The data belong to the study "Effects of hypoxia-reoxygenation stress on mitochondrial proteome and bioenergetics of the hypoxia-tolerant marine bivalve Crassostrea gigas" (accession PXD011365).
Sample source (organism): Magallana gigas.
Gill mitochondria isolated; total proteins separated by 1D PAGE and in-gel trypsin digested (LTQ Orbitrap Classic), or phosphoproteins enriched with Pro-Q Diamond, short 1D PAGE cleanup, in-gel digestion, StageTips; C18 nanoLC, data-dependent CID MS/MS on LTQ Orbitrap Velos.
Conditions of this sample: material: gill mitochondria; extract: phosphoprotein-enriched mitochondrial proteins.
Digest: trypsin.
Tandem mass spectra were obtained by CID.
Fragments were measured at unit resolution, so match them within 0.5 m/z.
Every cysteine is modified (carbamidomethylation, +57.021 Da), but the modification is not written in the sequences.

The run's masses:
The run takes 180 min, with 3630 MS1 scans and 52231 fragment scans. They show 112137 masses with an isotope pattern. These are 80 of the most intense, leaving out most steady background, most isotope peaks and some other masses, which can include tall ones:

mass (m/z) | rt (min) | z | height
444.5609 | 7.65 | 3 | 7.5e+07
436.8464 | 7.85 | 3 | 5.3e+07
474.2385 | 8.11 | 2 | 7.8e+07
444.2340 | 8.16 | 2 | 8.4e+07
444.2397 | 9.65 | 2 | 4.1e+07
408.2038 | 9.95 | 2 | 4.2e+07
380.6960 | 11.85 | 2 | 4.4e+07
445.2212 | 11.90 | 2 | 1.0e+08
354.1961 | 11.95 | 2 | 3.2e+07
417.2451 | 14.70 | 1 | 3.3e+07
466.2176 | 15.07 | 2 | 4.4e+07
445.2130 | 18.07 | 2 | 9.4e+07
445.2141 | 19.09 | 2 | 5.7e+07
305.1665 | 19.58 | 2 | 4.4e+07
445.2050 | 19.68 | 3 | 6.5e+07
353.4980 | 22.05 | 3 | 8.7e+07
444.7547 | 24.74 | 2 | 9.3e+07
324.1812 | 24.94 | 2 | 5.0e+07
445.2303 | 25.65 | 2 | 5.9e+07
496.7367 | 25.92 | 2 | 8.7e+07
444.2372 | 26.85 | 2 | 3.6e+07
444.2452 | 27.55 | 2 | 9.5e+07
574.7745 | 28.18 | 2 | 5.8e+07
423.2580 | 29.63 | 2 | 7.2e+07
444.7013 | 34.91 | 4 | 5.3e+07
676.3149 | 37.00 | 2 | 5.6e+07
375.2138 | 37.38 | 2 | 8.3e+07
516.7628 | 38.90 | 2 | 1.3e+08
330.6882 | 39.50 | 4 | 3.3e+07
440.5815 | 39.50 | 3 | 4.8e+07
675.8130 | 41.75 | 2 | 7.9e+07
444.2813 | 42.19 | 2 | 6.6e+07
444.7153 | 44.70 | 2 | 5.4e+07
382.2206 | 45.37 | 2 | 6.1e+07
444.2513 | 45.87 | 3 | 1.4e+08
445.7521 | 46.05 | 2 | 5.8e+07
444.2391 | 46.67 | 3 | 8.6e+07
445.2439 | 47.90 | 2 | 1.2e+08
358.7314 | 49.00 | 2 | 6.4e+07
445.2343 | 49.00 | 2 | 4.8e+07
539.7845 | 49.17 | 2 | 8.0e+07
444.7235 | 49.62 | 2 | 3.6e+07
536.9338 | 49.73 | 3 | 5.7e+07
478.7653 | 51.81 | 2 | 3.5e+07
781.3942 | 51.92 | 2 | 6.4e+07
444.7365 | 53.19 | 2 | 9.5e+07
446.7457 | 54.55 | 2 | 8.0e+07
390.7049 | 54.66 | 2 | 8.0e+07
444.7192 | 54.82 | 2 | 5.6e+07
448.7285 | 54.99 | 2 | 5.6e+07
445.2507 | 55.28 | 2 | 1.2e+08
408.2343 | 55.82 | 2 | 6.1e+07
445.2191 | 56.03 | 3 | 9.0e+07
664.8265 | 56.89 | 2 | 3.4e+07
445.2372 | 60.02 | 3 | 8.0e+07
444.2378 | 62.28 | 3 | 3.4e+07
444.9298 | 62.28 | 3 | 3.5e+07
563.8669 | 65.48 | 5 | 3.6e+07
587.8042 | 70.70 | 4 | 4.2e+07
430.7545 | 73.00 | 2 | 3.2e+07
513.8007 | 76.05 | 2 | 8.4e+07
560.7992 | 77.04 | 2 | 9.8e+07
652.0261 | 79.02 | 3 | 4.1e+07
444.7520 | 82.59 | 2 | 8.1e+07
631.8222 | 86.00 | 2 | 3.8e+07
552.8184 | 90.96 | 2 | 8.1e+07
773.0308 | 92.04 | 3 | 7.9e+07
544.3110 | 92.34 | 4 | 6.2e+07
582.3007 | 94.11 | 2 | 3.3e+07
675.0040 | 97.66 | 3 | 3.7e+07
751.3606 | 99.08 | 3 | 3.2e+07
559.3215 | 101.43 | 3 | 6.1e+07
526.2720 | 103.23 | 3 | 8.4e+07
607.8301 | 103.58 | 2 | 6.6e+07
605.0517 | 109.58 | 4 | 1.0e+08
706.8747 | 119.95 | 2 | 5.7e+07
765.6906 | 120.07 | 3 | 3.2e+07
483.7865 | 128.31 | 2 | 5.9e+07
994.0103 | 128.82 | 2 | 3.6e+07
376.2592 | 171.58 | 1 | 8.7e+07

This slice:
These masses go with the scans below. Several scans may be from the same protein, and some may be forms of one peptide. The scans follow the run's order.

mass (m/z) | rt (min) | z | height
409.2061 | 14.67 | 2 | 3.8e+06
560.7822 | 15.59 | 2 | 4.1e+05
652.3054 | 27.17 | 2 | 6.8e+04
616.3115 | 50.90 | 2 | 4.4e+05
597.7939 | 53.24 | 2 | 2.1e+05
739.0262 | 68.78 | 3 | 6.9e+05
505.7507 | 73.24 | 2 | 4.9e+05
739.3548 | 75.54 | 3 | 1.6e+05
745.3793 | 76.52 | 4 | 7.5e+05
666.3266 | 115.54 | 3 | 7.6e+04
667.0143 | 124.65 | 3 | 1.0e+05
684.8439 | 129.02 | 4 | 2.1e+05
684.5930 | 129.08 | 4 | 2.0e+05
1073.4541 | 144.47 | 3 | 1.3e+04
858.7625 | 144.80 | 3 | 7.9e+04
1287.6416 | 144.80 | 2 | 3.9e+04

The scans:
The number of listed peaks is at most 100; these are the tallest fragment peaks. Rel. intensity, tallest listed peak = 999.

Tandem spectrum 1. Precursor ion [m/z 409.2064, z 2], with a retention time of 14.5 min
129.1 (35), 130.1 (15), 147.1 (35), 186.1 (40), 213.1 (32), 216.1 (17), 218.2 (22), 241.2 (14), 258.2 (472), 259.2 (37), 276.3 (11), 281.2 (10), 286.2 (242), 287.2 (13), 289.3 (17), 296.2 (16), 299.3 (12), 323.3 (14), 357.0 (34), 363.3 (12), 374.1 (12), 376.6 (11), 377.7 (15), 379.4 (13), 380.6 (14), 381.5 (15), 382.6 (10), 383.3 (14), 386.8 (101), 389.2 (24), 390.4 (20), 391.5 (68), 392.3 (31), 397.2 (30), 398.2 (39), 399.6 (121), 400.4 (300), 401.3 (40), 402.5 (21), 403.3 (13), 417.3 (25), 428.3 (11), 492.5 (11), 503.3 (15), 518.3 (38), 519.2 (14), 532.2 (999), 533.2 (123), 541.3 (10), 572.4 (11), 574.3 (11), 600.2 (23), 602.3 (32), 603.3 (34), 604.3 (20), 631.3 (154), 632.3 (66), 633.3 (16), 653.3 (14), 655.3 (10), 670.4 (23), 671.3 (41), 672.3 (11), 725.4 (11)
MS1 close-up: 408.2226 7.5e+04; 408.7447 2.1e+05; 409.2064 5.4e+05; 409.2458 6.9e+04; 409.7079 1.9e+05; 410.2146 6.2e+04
Peak identities:
m/z 147.1: y1
m/z 218.2: y2
m/z 532.2: y5
m/z 286.2: b3
m/z 600.2: b6
m/z 671.3: b7
m/z 129.1: y1-18
m/z 258.2: a3
m/z 400.4: parent-18^2+
m/z 533.2: y5 13C
m/z 672.3: b7 13C
Top hit: (+42.01)-AATADQAK
Confidence in the match: 30%
Other possibilities: NALDDAAK - 30%; another sequence or form - 40%
Another sequence also explains some of the peaks.

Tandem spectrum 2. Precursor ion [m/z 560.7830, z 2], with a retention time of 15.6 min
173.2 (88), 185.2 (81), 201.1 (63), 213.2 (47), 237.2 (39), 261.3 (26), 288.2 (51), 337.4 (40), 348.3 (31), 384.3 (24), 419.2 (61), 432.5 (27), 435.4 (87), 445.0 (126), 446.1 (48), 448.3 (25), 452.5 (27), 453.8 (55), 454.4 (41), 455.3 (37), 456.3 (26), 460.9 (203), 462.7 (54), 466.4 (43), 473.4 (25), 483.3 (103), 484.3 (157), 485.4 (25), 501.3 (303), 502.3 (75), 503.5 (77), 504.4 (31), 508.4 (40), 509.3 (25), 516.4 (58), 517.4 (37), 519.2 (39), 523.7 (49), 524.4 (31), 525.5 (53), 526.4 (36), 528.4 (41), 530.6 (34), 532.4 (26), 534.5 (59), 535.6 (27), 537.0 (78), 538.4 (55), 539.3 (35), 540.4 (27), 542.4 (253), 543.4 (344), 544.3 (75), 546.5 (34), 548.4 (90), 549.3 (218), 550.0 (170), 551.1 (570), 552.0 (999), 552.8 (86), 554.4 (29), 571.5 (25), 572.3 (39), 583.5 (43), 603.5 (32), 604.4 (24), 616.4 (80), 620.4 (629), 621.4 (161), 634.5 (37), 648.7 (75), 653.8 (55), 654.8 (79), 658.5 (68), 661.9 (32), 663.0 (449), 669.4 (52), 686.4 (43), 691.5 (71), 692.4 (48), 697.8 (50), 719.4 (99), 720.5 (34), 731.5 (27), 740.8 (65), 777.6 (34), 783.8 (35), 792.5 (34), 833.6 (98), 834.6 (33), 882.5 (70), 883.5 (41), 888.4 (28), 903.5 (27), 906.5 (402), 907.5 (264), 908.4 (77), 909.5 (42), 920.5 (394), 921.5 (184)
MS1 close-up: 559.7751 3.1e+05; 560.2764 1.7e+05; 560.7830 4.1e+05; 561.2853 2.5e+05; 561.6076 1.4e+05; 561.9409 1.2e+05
Peak identities:
m/z 261.3: y2
m/z 348.3: y3
m/z 435.4: y4
m/z 549.3: y5
m/z 620.4: y6
m/z 719.4: y7
m/z 833.6: y8
m/z 920.5: y9
m/z 460.9: y9^2+
m/z 201.1: b2
m/z 288.2: b3
m/z 501.3: b5
m/z 572.3: b6
m/z 686.4: b7
m/z 903.5: y9-17
m/z 384.3: b4-18
m/z 483.3: b5-18
m/z 484.3: b5-17
m/z 554.4: b6-18
m/z 669.4: b7-17
m/z 173.2: a2
m/z 552.0: parent-18^2+
m/z 485.4: b5-17 13C
m/z 502.3: b5 13C
m/z 621.4: y6 13C
m/z 720.5: y7 13C
m/z 834.6: y8 13C
m/z 921.5: y9 13C
Top hit: SLSNVANSSNK
Confidence in the match: 99%

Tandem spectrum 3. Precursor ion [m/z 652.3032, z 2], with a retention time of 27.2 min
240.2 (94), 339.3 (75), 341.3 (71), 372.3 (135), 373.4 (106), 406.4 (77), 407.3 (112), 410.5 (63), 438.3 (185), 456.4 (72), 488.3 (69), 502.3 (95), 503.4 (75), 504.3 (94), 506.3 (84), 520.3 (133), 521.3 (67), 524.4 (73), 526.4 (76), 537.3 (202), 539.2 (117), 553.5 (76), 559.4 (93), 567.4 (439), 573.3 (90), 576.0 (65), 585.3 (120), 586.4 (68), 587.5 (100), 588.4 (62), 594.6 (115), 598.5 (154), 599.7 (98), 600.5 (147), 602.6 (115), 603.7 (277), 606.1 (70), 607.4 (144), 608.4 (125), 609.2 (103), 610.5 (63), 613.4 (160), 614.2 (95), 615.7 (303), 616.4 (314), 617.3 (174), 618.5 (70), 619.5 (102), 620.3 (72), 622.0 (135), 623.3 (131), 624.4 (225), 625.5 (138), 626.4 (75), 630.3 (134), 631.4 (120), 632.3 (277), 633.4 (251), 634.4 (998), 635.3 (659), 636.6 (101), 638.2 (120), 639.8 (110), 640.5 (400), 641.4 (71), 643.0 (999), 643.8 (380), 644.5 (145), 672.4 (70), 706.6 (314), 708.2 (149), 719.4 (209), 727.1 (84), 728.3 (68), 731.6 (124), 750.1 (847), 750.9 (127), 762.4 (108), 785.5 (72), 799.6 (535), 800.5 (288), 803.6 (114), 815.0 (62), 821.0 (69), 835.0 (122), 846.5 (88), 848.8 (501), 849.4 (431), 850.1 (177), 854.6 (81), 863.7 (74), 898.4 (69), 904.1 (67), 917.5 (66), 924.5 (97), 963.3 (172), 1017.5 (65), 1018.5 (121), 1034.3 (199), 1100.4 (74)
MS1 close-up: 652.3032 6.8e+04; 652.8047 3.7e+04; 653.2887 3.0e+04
Peak identities:
m/z 406.4: y4
m/z 632.3: y6
m/z 719.4: y7
m/z 963.3: y9
m/z 1034.3: y10
m/z 567.4: y11^2+
m/z 341.3: b4
m/z 456.4: b5
m/z 585.3: b6
m/z 672.4: b7
m/z 898.4: b9
m/z 1100.4: b11
m/z 1017.5: y10-17
m/z 438.3: b5-18
m/z 643.0: parent-18^2+
Top hit: AVVADESPEN(+0.98)SGK
Confidence in the match: 95%

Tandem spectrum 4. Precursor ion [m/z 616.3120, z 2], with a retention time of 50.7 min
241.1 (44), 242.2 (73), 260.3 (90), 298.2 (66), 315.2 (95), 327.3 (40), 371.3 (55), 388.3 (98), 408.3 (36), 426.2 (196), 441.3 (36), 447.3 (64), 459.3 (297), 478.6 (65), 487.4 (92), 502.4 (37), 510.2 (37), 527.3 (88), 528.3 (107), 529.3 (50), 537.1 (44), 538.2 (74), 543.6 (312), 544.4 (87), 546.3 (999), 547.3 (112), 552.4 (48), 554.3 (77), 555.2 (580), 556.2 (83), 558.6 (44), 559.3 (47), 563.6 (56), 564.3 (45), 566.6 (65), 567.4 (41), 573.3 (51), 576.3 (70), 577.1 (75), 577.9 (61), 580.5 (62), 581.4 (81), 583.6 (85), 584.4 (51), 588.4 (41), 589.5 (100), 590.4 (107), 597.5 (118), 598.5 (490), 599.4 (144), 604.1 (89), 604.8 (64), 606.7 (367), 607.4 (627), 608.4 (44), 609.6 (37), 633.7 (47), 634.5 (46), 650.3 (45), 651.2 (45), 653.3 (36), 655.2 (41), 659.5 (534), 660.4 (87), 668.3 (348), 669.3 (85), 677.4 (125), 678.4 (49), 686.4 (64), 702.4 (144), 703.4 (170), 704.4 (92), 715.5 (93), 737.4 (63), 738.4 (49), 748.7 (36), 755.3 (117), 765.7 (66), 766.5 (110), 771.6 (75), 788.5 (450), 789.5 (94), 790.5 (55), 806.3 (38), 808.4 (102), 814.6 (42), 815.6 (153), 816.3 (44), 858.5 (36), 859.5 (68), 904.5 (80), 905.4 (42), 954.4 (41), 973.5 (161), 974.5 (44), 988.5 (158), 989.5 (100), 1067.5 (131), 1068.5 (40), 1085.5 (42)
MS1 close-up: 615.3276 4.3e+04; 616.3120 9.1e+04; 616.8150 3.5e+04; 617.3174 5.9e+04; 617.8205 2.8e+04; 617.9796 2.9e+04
Peak identities:
m/z 260.3: y2
m/z 388.3: y3
m/z 459.3: y4
m/z 546.3: y5
m/z 659.5: y6
m/z 788.5: y7
m/z 973.5: y9
m/z 487.4: y9^2+
m/z 573.3: b5
m/z 686.4: b6
m/z 242.2: y2-18
m/z 371.3: y3-17
m/z 441.3: y4-18
m/z 528.3: y5-18
m/z 241.1: b2-18
m/z 426.2: b4-18
m/z 555.2: b5-18
m/z 668.3: b6-18
m/z 755.3: b7-18
m/z 954.4: b9-18
m/z 1067.5: b10-18
m/z 816.3: a8
m/z 607.4: parent-18^2+
m/z 547.3: y5 13C
m/z 660.4: y6 13C
m/z 789.5: y7 13C
m/z 974.5: y9 13C
Top hit: EEGQELSAQLK
Confidence in the match: 99%

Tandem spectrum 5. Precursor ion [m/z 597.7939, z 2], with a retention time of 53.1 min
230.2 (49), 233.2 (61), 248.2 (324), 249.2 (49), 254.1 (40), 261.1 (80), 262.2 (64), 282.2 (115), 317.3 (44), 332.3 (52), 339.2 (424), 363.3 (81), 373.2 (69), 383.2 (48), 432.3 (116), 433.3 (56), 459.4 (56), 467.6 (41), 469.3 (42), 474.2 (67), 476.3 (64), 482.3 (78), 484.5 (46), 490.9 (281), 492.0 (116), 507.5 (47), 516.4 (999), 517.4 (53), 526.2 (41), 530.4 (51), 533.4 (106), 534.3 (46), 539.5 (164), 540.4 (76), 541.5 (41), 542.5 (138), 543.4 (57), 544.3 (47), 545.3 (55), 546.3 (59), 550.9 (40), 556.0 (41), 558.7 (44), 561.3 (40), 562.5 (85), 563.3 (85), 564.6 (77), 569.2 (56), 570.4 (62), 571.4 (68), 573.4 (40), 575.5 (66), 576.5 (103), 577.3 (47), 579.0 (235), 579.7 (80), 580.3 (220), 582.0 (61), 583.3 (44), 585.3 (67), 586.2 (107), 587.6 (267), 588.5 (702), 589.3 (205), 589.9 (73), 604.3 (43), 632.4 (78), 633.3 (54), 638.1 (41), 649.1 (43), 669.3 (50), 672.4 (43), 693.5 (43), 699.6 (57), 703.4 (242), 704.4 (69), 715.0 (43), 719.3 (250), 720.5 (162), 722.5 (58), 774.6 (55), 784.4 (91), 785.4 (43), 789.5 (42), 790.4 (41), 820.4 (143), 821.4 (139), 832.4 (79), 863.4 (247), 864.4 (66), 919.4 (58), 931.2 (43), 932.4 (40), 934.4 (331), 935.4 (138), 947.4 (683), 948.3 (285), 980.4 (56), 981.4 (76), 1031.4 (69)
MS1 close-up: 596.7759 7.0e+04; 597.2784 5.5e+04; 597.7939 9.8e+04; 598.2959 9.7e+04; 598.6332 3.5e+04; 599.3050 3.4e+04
Peak identities: no ion series assigned
Top hit: not identified

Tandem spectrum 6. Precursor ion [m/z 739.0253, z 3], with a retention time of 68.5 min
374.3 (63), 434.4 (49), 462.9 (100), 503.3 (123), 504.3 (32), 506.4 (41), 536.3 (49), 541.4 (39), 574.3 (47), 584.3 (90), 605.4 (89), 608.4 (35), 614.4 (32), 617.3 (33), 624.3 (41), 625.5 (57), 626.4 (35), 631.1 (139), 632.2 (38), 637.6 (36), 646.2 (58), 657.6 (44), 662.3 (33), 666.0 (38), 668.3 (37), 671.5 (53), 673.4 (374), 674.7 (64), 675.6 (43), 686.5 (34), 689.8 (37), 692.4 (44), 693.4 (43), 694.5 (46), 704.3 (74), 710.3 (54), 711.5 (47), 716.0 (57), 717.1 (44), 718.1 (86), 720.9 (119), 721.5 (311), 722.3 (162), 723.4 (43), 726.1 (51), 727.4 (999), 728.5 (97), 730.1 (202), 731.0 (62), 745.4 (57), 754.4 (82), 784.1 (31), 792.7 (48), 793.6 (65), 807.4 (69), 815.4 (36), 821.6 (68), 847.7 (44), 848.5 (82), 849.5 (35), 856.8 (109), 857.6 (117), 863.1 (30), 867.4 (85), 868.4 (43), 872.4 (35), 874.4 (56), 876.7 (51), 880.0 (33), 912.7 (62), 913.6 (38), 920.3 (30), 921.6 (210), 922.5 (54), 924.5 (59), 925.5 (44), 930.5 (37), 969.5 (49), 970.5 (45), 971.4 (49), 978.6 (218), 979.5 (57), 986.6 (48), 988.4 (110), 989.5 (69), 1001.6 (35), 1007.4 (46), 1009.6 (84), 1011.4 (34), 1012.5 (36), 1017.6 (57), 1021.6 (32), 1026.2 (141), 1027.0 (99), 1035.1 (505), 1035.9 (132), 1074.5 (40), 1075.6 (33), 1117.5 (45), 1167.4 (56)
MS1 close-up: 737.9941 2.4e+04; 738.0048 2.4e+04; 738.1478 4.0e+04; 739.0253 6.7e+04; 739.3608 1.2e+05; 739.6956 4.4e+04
Peak identities:
m/z 374.3: y3
m/z 503.3: y4
m/z 574.3: y5
m/z 631.1: y6
m/z 745.4: y7
m/z 874.4: y8
m/z 988.4: y9
m/z 1117.5: y10
m/z 536.3: b5
m/z 754.4: b7
m/z 867.4: b8
m/z 924.5: b9
m/z 462.9: b9^2+
m/z 856.8: b17^2+
m/z 921.6: b18^2+
m/z 978.6: b19^2+
m/z 1035.1: b20^2+
m/z 605.4: b12-18^2+ or b6-18
m/z 504.3: y4 13C
m/z 632.2: y6 13C
m/z 868.4: b8 13C
m/z 925.5: b9 13C
m/z 989.5: y9 13C
Top hit: HTVVVSMLGSSENENGAENIK
Confidence in the match: 99%

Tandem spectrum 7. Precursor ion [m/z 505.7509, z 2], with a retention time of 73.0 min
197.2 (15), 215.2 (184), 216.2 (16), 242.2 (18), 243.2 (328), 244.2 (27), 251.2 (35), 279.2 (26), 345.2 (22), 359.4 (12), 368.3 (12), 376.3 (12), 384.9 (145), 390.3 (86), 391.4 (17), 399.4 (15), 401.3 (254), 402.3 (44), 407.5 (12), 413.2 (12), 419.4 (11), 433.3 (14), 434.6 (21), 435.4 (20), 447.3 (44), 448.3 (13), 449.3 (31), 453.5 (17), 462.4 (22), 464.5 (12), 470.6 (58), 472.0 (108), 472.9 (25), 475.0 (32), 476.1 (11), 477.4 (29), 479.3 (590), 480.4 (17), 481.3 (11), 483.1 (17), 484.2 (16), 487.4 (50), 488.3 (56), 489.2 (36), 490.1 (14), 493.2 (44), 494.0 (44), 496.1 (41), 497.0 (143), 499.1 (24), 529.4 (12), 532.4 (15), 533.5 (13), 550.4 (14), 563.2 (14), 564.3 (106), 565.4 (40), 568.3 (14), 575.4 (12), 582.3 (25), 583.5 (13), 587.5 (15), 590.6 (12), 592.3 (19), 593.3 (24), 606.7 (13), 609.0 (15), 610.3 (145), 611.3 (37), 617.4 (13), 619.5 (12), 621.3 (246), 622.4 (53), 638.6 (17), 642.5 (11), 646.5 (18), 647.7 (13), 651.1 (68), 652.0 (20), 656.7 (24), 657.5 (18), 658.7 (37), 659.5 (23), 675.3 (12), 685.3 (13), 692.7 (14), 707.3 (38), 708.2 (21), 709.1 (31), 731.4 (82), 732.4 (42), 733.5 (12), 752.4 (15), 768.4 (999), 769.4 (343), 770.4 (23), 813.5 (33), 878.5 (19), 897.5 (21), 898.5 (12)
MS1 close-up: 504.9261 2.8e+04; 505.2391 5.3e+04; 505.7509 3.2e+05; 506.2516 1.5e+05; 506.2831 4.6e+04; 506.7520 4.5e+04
Peak identities:
m/z 401.3: y3
m/z 564.3: y4
m/z 621.3: y5
m/z 768.4: y6
m/z 384.9: y6^2+
m/z 897.5: y7
m/z 449.3: y7^2+
m/z 243.2: b2
m/z 390.3: b3
m/z 447.3: b4
m/z 610.3: b5
m/z 215.2: a2
m/z 582.3: a5
m/z 497.0: parent-18^2+
m/z 391.4: b3 13C
m/z 402.3: y3 13C
m/z 448.3: b4 13C
m/z 565.4: y4 13C
m/z 611.3: b5 13C
m/z 622.4: y5 13C
m/z 769.4: y6 13C
m/z 898.5: y7 13C
Top hit: LEFGYPER
Confidence in the match: 99%

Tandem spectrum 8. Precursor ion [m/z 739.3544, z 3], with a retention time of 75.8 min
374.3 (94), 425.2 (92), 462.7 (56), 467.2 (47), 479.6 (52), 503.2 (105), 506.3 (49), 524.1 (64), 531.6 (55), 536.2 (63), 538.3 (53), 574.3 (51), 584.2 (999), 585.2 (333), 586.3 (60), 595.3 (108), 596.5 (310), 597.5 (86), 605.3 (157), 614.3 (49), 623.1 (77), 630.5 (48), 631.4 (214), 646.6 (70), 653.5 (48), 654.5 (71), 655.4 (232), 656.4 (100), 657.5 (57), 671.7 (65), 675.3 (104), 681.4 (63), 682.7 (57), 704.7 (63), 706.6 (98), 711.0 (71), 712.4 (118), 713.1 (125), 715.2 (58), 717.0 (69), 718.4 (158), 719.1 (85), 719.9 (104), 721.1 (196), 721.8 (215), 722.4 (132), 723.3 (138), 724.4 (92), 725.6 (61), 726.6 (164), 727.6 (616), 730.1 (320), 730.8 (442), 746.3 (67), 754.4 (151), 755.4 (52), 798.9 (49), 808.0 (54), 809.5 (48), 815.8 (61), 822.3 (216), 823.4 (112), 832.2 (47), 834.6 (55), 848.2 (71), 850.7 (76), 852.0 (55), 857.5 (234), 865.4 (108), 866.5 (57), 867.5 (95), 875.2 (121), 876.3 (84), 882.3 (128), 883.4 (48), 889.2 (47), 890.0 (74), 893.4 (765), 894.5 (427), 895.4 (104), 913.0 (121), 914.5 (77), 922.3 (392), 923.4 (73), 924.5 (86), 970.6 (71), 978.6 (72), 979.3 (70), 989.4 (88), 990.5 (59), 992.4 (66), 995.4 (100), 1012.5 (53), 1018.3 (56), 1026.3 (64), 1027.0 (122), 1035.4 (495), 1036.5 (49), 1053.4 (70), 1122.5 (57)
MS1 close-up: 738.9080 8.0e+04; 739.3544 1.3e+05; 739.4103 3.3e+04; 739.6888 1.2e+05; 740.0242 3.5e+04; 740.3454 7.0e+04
Against scan 6, this peptide measures about 0.99 Da heavier. The peaks in common include that scan's b7, b8, b9, b20^2+, y3, y4, y5 and y6.
Peak identities:
m/z 374.3: y3
m/z 503.2: y4
m/z 574.3: y5
m/z 631.4: y6
m/z 746.3: y7
m/z 875.2: y8
m/z 989.4: y9
m/z 675.3: y13^2+
m/z 536.2: b5
m/z 754.4: b7
m/z 867.5: b8
m/z 924.5: b9
m/z 822.3: b16^2+
m/z 922.3: b18^2+
m/z 1035.4: b20^2+
m/z 913.0: b18-18^2+
m/z 605.3: b6-18 or b12-18^2+
m/z 857.5: b17^2+ or y8-18
m/z 755.4: b7 13C
m/z 876.3: y8 13C
m/z 990.5: y9 13C
Top hit: HTVVVSMLGSSENEN(+0.98)GAENIK
Confidence in the match: 98%

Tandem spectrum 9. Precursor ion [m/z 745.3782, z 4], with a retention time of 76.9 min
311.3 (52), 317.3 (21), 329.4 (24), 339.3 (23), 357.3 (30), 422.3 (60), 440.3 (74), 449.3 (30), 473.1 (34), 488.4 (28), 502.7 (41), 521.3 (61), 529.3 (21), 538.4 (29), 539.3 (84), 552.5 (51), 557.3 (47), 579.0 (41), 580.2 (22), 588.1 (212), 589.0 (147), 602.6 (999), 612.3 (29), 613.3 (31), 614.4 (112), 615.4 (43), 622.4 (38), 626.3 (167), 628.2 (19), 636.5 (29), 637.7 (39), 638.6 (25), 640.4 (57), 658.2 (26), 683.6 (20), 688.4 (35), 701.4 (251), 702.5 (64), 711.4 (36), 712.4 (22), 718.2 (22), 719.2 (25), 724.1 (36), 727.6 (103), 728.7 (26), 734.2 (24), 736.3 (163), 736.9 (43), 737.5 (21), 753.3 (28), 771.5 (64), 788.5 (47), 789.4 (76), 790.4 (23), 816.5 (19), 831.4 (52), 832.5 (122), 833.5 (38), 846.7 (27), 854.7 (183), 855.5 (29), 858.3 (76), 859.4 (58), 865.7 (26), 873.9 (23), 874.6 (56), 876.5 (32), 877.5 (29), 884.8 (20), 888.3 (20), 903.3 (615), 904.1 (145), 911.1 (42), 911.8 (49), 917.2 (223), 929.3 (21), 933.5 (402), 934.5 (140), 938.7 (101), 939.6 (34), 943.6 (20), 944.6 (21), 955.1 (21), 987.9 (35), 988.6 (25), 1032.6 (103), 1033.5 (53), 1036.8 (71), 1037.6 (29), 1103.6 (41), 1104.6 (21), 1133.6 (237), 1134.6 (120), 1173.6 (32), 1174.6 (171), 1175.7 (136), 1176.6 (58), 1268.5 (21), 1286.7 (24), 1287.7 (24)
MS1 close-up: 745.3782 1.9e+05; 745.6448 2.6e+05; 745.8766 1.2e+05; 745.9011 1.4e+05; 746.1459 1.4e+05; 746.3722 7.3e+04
Peak identities: no ion series assigned
Top hit: unassigned

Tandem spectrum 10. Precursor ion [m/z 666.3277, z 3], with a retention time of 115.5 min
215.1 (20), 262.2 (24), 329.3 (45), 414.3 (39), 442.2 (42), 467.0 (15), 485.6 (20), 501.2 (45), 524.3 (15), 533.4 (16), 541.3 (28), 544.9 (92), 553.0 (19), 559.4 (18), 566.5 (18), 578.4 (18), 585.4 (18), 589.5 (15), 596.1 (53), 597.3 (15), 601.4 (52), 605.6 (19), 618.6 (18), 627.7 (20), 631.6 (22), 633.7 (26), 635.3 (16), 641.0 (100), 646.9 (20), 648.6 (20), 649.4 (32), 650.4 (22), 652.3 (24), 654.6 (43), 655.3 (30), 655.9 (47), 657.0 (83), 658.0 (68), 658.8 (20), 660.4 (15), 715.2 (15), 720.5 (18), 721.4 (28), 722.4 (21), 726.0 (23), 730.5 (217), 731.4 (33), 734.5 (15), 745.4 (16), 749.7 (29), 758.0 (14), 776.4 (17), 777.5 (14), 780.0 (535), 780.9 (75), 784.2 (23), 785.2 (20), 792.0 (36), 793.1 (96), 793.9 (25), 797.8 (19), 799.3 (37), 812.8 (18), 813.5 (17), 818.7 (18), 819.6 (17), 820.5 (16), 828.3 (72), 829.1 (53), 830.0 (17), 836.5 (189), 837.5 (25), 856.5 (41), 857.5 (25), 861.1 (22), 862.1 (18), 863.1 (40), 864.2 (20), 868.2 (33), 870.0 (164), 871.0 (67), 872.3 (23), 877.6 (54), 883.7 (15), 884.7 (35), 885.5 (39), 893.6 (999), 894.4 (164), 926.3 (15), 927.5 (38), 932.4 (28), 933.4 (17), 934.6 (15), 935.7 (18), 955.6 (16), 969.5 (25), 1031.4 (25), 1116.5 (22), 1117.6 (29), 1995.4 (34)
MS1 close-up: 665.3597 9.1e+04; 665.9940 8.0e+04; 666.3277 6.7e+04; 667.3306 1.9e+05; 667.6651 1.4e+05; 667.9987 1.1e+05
Peak identities: no ion series assigned
Top hit: unidentified

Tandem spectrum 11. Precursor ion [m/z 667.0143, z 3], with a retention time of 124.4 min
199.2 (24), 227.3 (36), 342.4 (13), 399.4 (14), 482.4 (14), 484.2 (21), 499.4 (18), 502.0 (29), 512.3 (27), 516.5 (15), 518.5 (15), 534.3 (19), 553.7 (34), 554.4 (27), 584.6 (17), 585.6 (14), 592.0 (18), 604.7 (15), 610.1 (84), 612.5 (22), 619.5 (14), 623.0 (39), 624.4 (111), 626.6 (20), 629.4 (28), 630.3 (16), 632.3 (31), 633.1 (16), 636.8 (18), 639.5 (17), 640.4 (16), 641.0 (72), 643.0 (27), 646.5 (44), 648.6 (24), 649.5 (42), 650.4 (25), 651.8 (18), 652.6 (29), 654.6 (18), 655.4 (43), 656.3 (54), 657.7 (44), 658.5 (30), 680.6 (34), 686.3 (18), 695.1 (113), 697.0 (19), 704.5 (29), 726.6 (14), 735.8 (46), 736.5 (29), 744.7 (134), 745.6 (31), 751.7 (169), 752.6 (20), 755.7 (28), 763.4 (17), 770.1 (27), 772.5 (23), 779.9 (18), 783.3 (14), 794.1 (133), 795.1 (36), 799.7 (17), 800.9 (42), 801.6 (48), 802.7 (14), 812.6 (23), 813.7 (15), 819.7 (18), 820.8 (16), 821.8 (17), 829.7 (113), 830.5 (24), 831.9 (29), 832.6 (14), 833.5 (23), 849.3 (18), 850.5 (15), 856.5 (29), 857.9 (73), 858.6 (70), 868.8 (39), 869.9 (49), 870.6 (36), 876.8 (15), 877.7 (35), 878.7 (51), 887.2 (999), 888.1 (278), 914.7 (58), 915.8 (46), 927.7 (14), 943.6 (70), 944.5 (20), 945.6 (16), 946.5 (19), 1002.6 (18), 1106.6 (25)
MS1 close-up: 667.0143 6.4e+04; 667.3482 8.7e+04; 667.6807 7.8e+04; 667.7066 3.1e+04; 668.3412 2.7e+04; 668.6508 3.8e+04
Peak identities:
m/z 502.0: y8^2+
m/z 744.7: y12^2+
m/z 794.1: y13^2+
m/z 829.7: y14^2+
m/z 887.2: y15^2+
m/z 943.6: y16^2+
m/z 227.3: b2
m/z 512.3: b5
m/z 199.2: a2
Top hit: LLDAVQNNEPLVHDFFK
Confidence in the match: 99%

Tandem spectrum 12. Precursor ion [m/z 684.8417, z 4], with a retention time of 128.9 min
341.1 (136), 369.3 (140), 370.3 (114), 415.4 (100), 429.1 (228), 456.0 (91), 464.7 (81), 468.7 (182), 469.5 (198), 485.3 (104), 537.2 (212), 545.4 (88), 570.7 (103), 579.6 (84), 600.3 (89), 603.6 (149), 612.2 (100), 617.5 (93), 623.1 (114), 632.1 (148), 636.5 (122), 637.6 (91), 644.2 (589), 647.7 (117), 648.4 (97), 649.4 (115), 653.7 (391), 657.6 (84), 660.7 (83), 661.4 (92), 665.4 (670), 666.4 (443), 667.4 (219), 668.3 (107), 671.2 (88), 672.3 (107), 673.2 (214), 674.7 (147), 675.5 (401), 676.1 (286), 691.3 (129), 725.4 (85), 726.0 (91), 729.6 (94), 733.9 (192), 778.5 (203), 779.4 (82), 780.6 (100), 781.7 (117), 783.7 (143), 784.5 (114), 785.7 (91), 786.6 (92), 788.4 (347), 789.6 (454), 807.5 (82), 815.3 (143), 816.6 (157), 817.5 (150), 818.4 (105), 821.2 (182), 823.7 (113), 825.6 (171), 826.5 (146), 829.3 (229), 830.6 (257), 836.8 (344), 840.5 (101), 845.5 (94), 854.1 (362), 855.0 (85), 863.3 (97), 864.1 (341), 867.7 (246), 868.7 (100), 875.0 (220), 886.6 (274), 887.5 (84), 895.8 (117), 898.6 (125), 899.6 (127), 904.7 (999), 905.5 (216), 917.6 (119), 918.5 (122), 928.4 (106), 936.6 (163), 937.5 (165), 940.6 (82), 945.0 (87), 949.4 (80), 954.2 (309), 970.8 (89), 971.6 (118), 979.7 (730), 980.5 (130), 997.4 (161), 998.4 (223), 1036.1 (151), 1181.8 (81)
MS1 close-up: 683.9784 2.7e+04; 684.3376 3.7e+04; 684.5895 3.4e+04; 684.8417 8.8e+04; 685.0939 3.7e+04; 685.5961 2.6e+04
Peak identities:
m/z 537.2: y4
m/z 665.4: y5
m/z 778.5: y6
m/z 725.4: y11^2+
m/z 789.6: y12^2+
m/z 854.1: y13^2+
m/z 904.7: y14^2+
m/z 954.2: y15^2+
m/z 836.8: y21^3+
m/z 644.2: b6
m/z 829.3: b8
m/z 928.4: b9
m/z 886.6: b16^2+
m/z 979.7: b17^2+
m/z 653.7: b17^3+
m/z 1036.1: b18^2+
m/z 788.4: b20^3+
m/z 864.1: b22^3+
m/z 779.4: y6 13C
Top hit: IDKDGDGQVTEQELKDWIQYVQK via the M+1 peak
Confidence in the match: 85%
Other possibilities: another sequence or form - 15%

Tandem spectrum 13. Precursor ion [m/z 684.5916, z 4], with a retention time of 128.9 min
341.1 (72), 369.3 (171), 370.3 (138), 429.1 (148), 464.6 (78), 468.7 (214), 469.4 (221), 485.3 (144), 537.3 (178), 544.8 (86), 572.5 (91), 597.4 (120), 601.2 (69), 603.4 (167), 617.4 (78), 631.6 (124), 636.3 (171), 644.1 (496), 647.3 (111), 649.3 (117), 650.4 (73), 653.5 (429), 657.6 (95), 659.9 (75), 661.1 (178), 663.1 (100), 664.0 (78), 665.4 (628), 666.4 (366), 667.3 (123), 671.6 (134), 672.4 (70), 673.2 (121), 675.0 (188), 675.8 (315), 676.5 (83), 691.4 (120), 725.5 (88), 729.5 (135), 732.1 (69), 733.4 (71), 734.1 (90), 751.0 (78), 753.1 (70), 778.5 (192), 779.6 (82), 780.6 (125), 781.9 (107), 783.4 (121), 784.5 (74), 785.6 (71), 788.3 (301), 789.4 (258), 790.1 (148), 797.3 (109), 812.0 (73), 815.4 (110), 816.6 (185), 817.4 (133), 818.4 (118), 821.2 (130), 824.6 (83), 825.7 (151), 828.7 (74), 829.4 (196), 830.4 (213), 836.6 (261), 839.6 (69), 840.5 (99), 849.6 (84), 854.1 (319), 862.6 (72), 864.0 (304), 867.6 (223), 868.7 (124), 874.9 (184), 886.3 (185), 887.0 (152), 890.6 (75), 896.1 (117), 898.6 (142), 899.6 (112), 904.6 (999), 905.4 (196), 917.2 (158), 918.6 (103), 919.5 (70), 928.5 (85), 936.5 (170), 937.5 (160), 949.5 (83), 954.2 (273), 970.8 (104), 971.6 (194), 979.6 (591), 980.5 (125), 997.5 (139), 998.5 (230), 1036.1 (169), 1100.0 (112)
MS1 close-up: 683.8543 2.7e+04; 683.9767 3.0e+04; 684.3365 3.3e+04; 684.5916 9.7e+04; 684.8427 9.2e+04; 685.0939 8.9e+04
Peak identities:
m/z 537.3: y4
m/z 665.4: y5
m/z 778.5: y6
m/z 725.5: y11^2+
m/z 854.1: y13^2+
m/z 904.6: y14^2+
m/z 954.2: y15^2+
m/z 829.4: b8
m/z 928.5: b9
m/z 979.6: b17^2+
m/z 653.5: b17^3+
m/z 1036.1: b18^2+
m/z 1100.0: b19^2+
m/z 788.3: b20^3+
m/z 864.0: b22^3+
m/z 644.1: b12^2+ or b6
m/z 779.6: y6 13C
Top hit: IDKDGDGQVTEQELKDWIQYVQK
Confidence in the match: 99%

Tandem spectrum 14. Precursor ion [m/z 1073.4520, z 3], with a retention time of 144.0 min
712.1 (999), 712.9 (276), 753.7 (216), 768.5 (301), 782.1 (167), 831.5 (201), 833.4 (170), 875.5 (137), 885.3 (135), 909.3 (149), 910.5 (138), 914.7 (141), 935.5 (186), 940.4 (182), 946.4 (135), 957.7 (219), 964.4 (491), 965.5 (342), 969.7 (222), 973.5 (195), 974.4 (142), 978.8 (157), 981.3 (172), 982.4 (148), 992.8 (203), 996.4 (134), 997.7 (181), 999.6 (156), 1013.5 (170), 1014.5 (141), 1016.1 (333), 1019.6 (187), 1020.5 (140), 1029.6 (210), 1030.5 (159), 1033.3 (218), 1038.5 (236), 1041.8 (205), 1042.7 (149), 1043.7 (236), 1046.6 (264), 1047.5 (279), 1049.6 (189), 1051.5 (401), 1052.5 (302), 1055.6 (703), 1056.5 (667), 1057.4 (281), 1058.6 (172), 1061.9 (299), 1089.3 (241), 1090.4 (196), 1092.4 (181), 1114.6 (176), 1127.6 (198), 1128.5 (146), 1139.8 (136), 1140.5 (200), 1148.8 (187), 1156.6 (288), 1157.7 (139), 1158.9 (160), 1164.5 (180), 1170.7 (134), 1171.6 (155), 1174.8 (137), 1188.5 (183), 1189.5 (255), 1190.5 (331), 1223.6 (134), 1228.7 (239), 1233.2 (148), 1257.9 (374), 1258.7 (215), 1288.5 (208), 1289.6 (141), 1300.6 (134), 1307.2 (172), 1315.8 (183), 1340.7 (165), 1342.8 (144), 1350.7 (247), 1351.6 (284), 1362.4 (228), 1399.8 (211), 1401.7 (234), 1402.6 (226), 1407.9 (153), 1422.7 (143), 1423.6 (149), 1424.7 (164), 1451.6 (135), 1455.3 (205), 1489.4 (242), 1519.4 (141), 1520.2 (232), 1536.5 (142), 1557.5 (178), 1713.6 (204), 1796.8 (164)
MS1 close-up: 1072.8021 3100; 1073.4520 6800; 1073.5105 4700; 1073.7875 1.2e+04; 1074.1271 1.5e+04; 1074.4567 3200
Peak identities:
m/z 997.7: y16^2+
m/z 1061.9: y17^2+
m/z 1127.6: b20^2+
m/z 1257.9: b22^2+
m/z 1399.8: b24^2+
Top hit: TYGSDDDPNEEDSSTFSYKDM(+15.99)IQRDER via the M+2 peak
Confidence in the match: 35%
Other possibilities: another sequence or form - 65%

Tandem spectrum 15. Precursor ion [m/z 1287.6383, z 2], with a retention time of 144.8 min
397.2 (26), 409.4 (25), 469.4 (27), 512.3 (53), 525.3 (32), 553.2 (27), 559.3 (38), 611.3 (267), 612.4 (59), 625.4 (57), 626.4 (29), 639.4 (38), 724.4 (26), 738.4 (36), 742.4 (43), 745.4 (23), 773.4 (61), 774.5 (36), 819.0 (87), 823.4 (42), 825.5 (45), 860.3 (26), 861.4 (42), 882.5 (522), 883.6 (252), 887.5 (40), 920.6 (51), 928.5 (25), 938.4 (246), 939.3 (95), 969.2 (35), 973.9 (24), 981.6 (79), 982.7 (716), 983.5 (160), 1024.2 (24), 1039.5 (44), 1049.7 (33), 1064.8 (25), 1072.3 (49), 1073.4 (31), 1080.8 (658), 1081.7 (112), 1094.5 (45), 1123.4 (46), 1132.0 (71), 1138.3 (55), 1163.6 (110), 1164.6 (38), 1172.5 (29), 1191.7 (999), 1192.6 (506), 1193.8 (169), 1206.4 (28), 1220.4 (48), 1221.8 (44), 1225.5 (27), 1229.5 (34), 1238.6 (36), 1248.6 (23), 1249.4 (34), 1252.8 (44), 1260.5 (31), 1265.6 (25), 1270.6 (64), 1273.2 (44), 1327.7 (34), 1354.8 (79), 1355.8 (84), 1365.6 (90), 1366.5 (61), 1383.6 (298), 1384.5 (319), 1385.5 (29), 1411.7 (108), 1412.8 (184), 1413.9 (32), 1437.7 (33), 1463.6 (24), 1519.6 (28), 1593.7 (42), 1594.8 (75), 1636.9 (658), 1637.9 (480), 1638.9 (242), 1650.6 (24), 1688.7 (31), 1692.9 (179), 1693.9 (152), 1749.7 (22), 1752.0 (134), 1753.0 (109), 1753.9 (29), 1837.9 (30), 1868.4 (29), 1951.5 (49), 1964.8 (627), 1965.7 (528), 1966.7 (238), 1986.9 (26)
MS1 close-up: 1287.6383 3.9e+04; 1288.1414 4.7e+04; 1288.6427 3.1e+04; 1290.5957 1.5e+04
Peak identities:
m/z 625.4: y5
m/z 738.4: y6
m/z 825.5: y7
m/z 882.5: y8
m/z 981.6: y9
m/z 1094.5: y10
m/z 1191.7: y11
m/z 1354.8: y12
m/z 1411.7: y13
m/z 1636.9: y15
m/z 819.0: y15^2+
m/z 1752.0: y16
m/z 982.7: y18^2+
m/z 1080.8: y20^2+
m/z 1138.3: y21^2+
m/z 512.3: b5
m/z 611.3: b6
m/z 823.4: b8
m/z 938.4: b9
m/z 1163.6: b11
m/z 1220.4: b12
m/z 1383.6: b13
m/z 1593.7: b15
m/z 1692.9: b16
m/z 1749.7: b17
m/z 397.2: b4-18
m/z 920.6: b9-18
m/z 1365.6: b13-18
m/z 1463.6: b14-17
m/z 612.4: b6 13C
m/z 626.4: y5 13C
m/z 883.6: y8 13C
m/z 939.3: b9 13C
m/z 1164.6: b11 13C
m/z 1192.6: y11 13C
m/z 1384.5: b13 13C
m/z 1637.9: y15 13C
m/z 1693.9: b16 13C
m/z 1753.0: y16 13C
Top hit: LADDPVPDDPQGYPIVGSISSYIR
Confidence in the match: 99%

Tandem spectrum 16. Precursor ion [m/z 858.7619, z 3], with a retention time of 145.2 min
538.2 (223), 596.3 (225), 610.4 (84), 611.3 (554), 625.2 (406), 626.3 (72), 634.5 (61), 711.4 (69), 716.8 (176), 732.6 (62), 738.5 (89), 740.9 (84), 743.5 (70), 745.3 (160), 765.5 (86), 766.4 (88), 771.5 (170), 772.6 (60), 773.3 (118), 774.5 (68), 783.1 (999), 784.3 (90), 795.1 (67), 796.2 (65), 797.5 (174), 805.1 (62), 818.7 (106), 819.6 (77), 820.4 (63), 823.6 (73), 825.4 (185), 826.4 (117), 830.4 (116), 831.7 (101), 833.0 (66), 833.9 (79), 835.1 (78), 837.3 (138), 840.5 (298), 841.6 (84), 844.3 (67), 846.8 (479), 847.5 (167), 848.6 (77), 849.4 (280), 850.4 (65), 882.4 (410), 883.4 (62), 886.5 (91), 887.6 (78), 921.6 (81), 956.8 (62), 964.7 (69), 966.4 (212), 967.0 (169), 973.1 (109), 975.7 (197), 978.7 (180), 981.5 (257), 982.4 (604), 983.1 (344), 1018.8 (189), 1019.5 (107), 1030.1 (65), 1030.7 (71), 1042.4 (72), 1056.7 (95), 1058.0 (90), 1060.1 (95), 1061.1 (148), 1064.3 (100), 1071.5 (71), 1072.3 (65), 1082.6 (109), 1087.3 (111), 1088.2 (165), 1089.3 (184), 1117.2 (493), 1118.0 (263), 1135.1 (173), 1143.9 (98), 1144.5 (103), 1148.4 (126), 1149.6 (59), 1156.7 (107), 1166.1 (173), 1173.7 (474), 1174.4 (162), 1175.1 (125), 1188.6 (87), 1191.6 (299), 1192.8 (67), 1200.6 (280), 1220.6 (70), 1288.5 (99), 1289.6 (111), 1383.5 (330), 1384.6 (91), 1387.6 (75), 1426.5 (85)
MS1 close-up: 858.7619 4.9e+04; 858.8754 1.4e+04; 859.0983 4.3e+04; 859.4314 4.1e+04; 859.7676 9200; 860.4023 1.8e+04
The same neutral mass as scan 15, in a different charge state and at about the same time. Shared peaks include that scan's b13, y5, y6, y7, y8, y9, y11 and y18^2+.
Peak identities:
m/z 538.2: y4
m/z 625.2: y5
m/z 738.5: y6
m/z 825.4: y7
m/z 882.4: y8
m/z 981.5: y9
m/z 1191.6: y11
m/z 596.3: y11^2+
m/z 982.4: y18^2+
m/z 611.3: b6
m/z 1220.6: b12
m/z 1383.5: b13
m/z 740.9: b14^2+
m/z 797.5: b15^2+
m/z 846.8: b16^2+
m/z 975.7: b19^2+
m/z 1144.5: b22^2+
m/z 1200.6: b23^2+
m/z 1135.1: b22-18^2+
m/z 626.3: y5 13C
m/z 826.4: y7 13C
m/z 883.4: y8 13C
m/z 1192.8: y11 13C
m/z 1384.6: b13 13C
Top hit: LADDPVPDDPQGYPIVGSISSYIR
Confidence in the match: 90%

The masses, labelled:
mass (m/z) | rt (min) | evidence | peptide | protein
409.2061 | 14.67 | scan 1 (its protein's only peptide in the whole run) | (+42.01)-AATADQAK (only a guess) | Pescadillo homolog (K1RWM6), if the peptide is right (rests on one peptide)
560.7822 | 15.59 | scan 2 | SLSNVANSSNK | Tetratricopeptide repeat protein 7 N-terminal domain-containing protein (A0A8W8HPN6)
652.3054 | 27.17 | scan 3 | AVVADESPEN(+0.98)SGK | CBM20 domain-containing protein (A0A8W8KEV4)
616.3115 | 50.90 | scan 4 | EEGQELSAQLK | Ras-related protein R-Ras2 (A0A8W8JD89)
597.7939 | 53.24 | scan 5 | no label | -
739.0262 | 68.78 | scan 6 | HTVVVSMLGSSENENGAENIK | Uncharacterized protein (K1QTA6)
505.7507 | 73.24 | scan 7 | LEFGYPER | Guanine nucleotide-binding protein G(i) subunit alpha (K1QB71)
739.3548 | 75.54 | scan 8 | HTVVVSMLGSSENEN(+0.98)GAENIK | Uncharacterized protein (K1QTA6)
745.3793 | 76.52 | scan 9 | no label | -
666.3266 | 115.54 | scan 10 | no label | -
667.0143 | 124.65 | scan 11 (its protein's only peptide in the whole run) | LLDAVQNNEPLVHDFFK | Phospholipid-transporting ATPase (A0A8W8I593) (rests on one peptide)
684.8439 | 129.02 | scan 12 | IDKDGDGQVTEQELKDWIQYVQK via the M+1 peak | Reticulocalbin-3 (K1PH89)
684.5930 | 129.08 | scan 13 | IDKDGDGQVTEQELKDWIQYVQK | Reticulocalbin-3 (K1PH89)
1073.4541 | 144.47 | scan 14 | TYGSDDDPNEEDSSTFSYKDM(+15.99)IQRDER via the M+2 peak (only a guess) | Reticulocalbin-3 (K1PH89), if the peptide is right
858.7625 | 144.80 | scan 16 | LADDPVPDDPQGYPIVGSISSYIR | CBM20 domain-containing protein (A0A8W8KEV4)
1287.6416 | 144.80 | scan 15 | LADDPVPDDPQGYPIVGSISSYIR | CBM20 domain-containing protein (A0A8W8KEV4)

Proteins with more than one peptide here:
- Scans 3, 15 and 16: 2 peptides of CBM20 domain-containing protein (A0A8W8KEV4, Magallana gigas). These scans cover residues 41-53 and 133-156 of its 194 residues.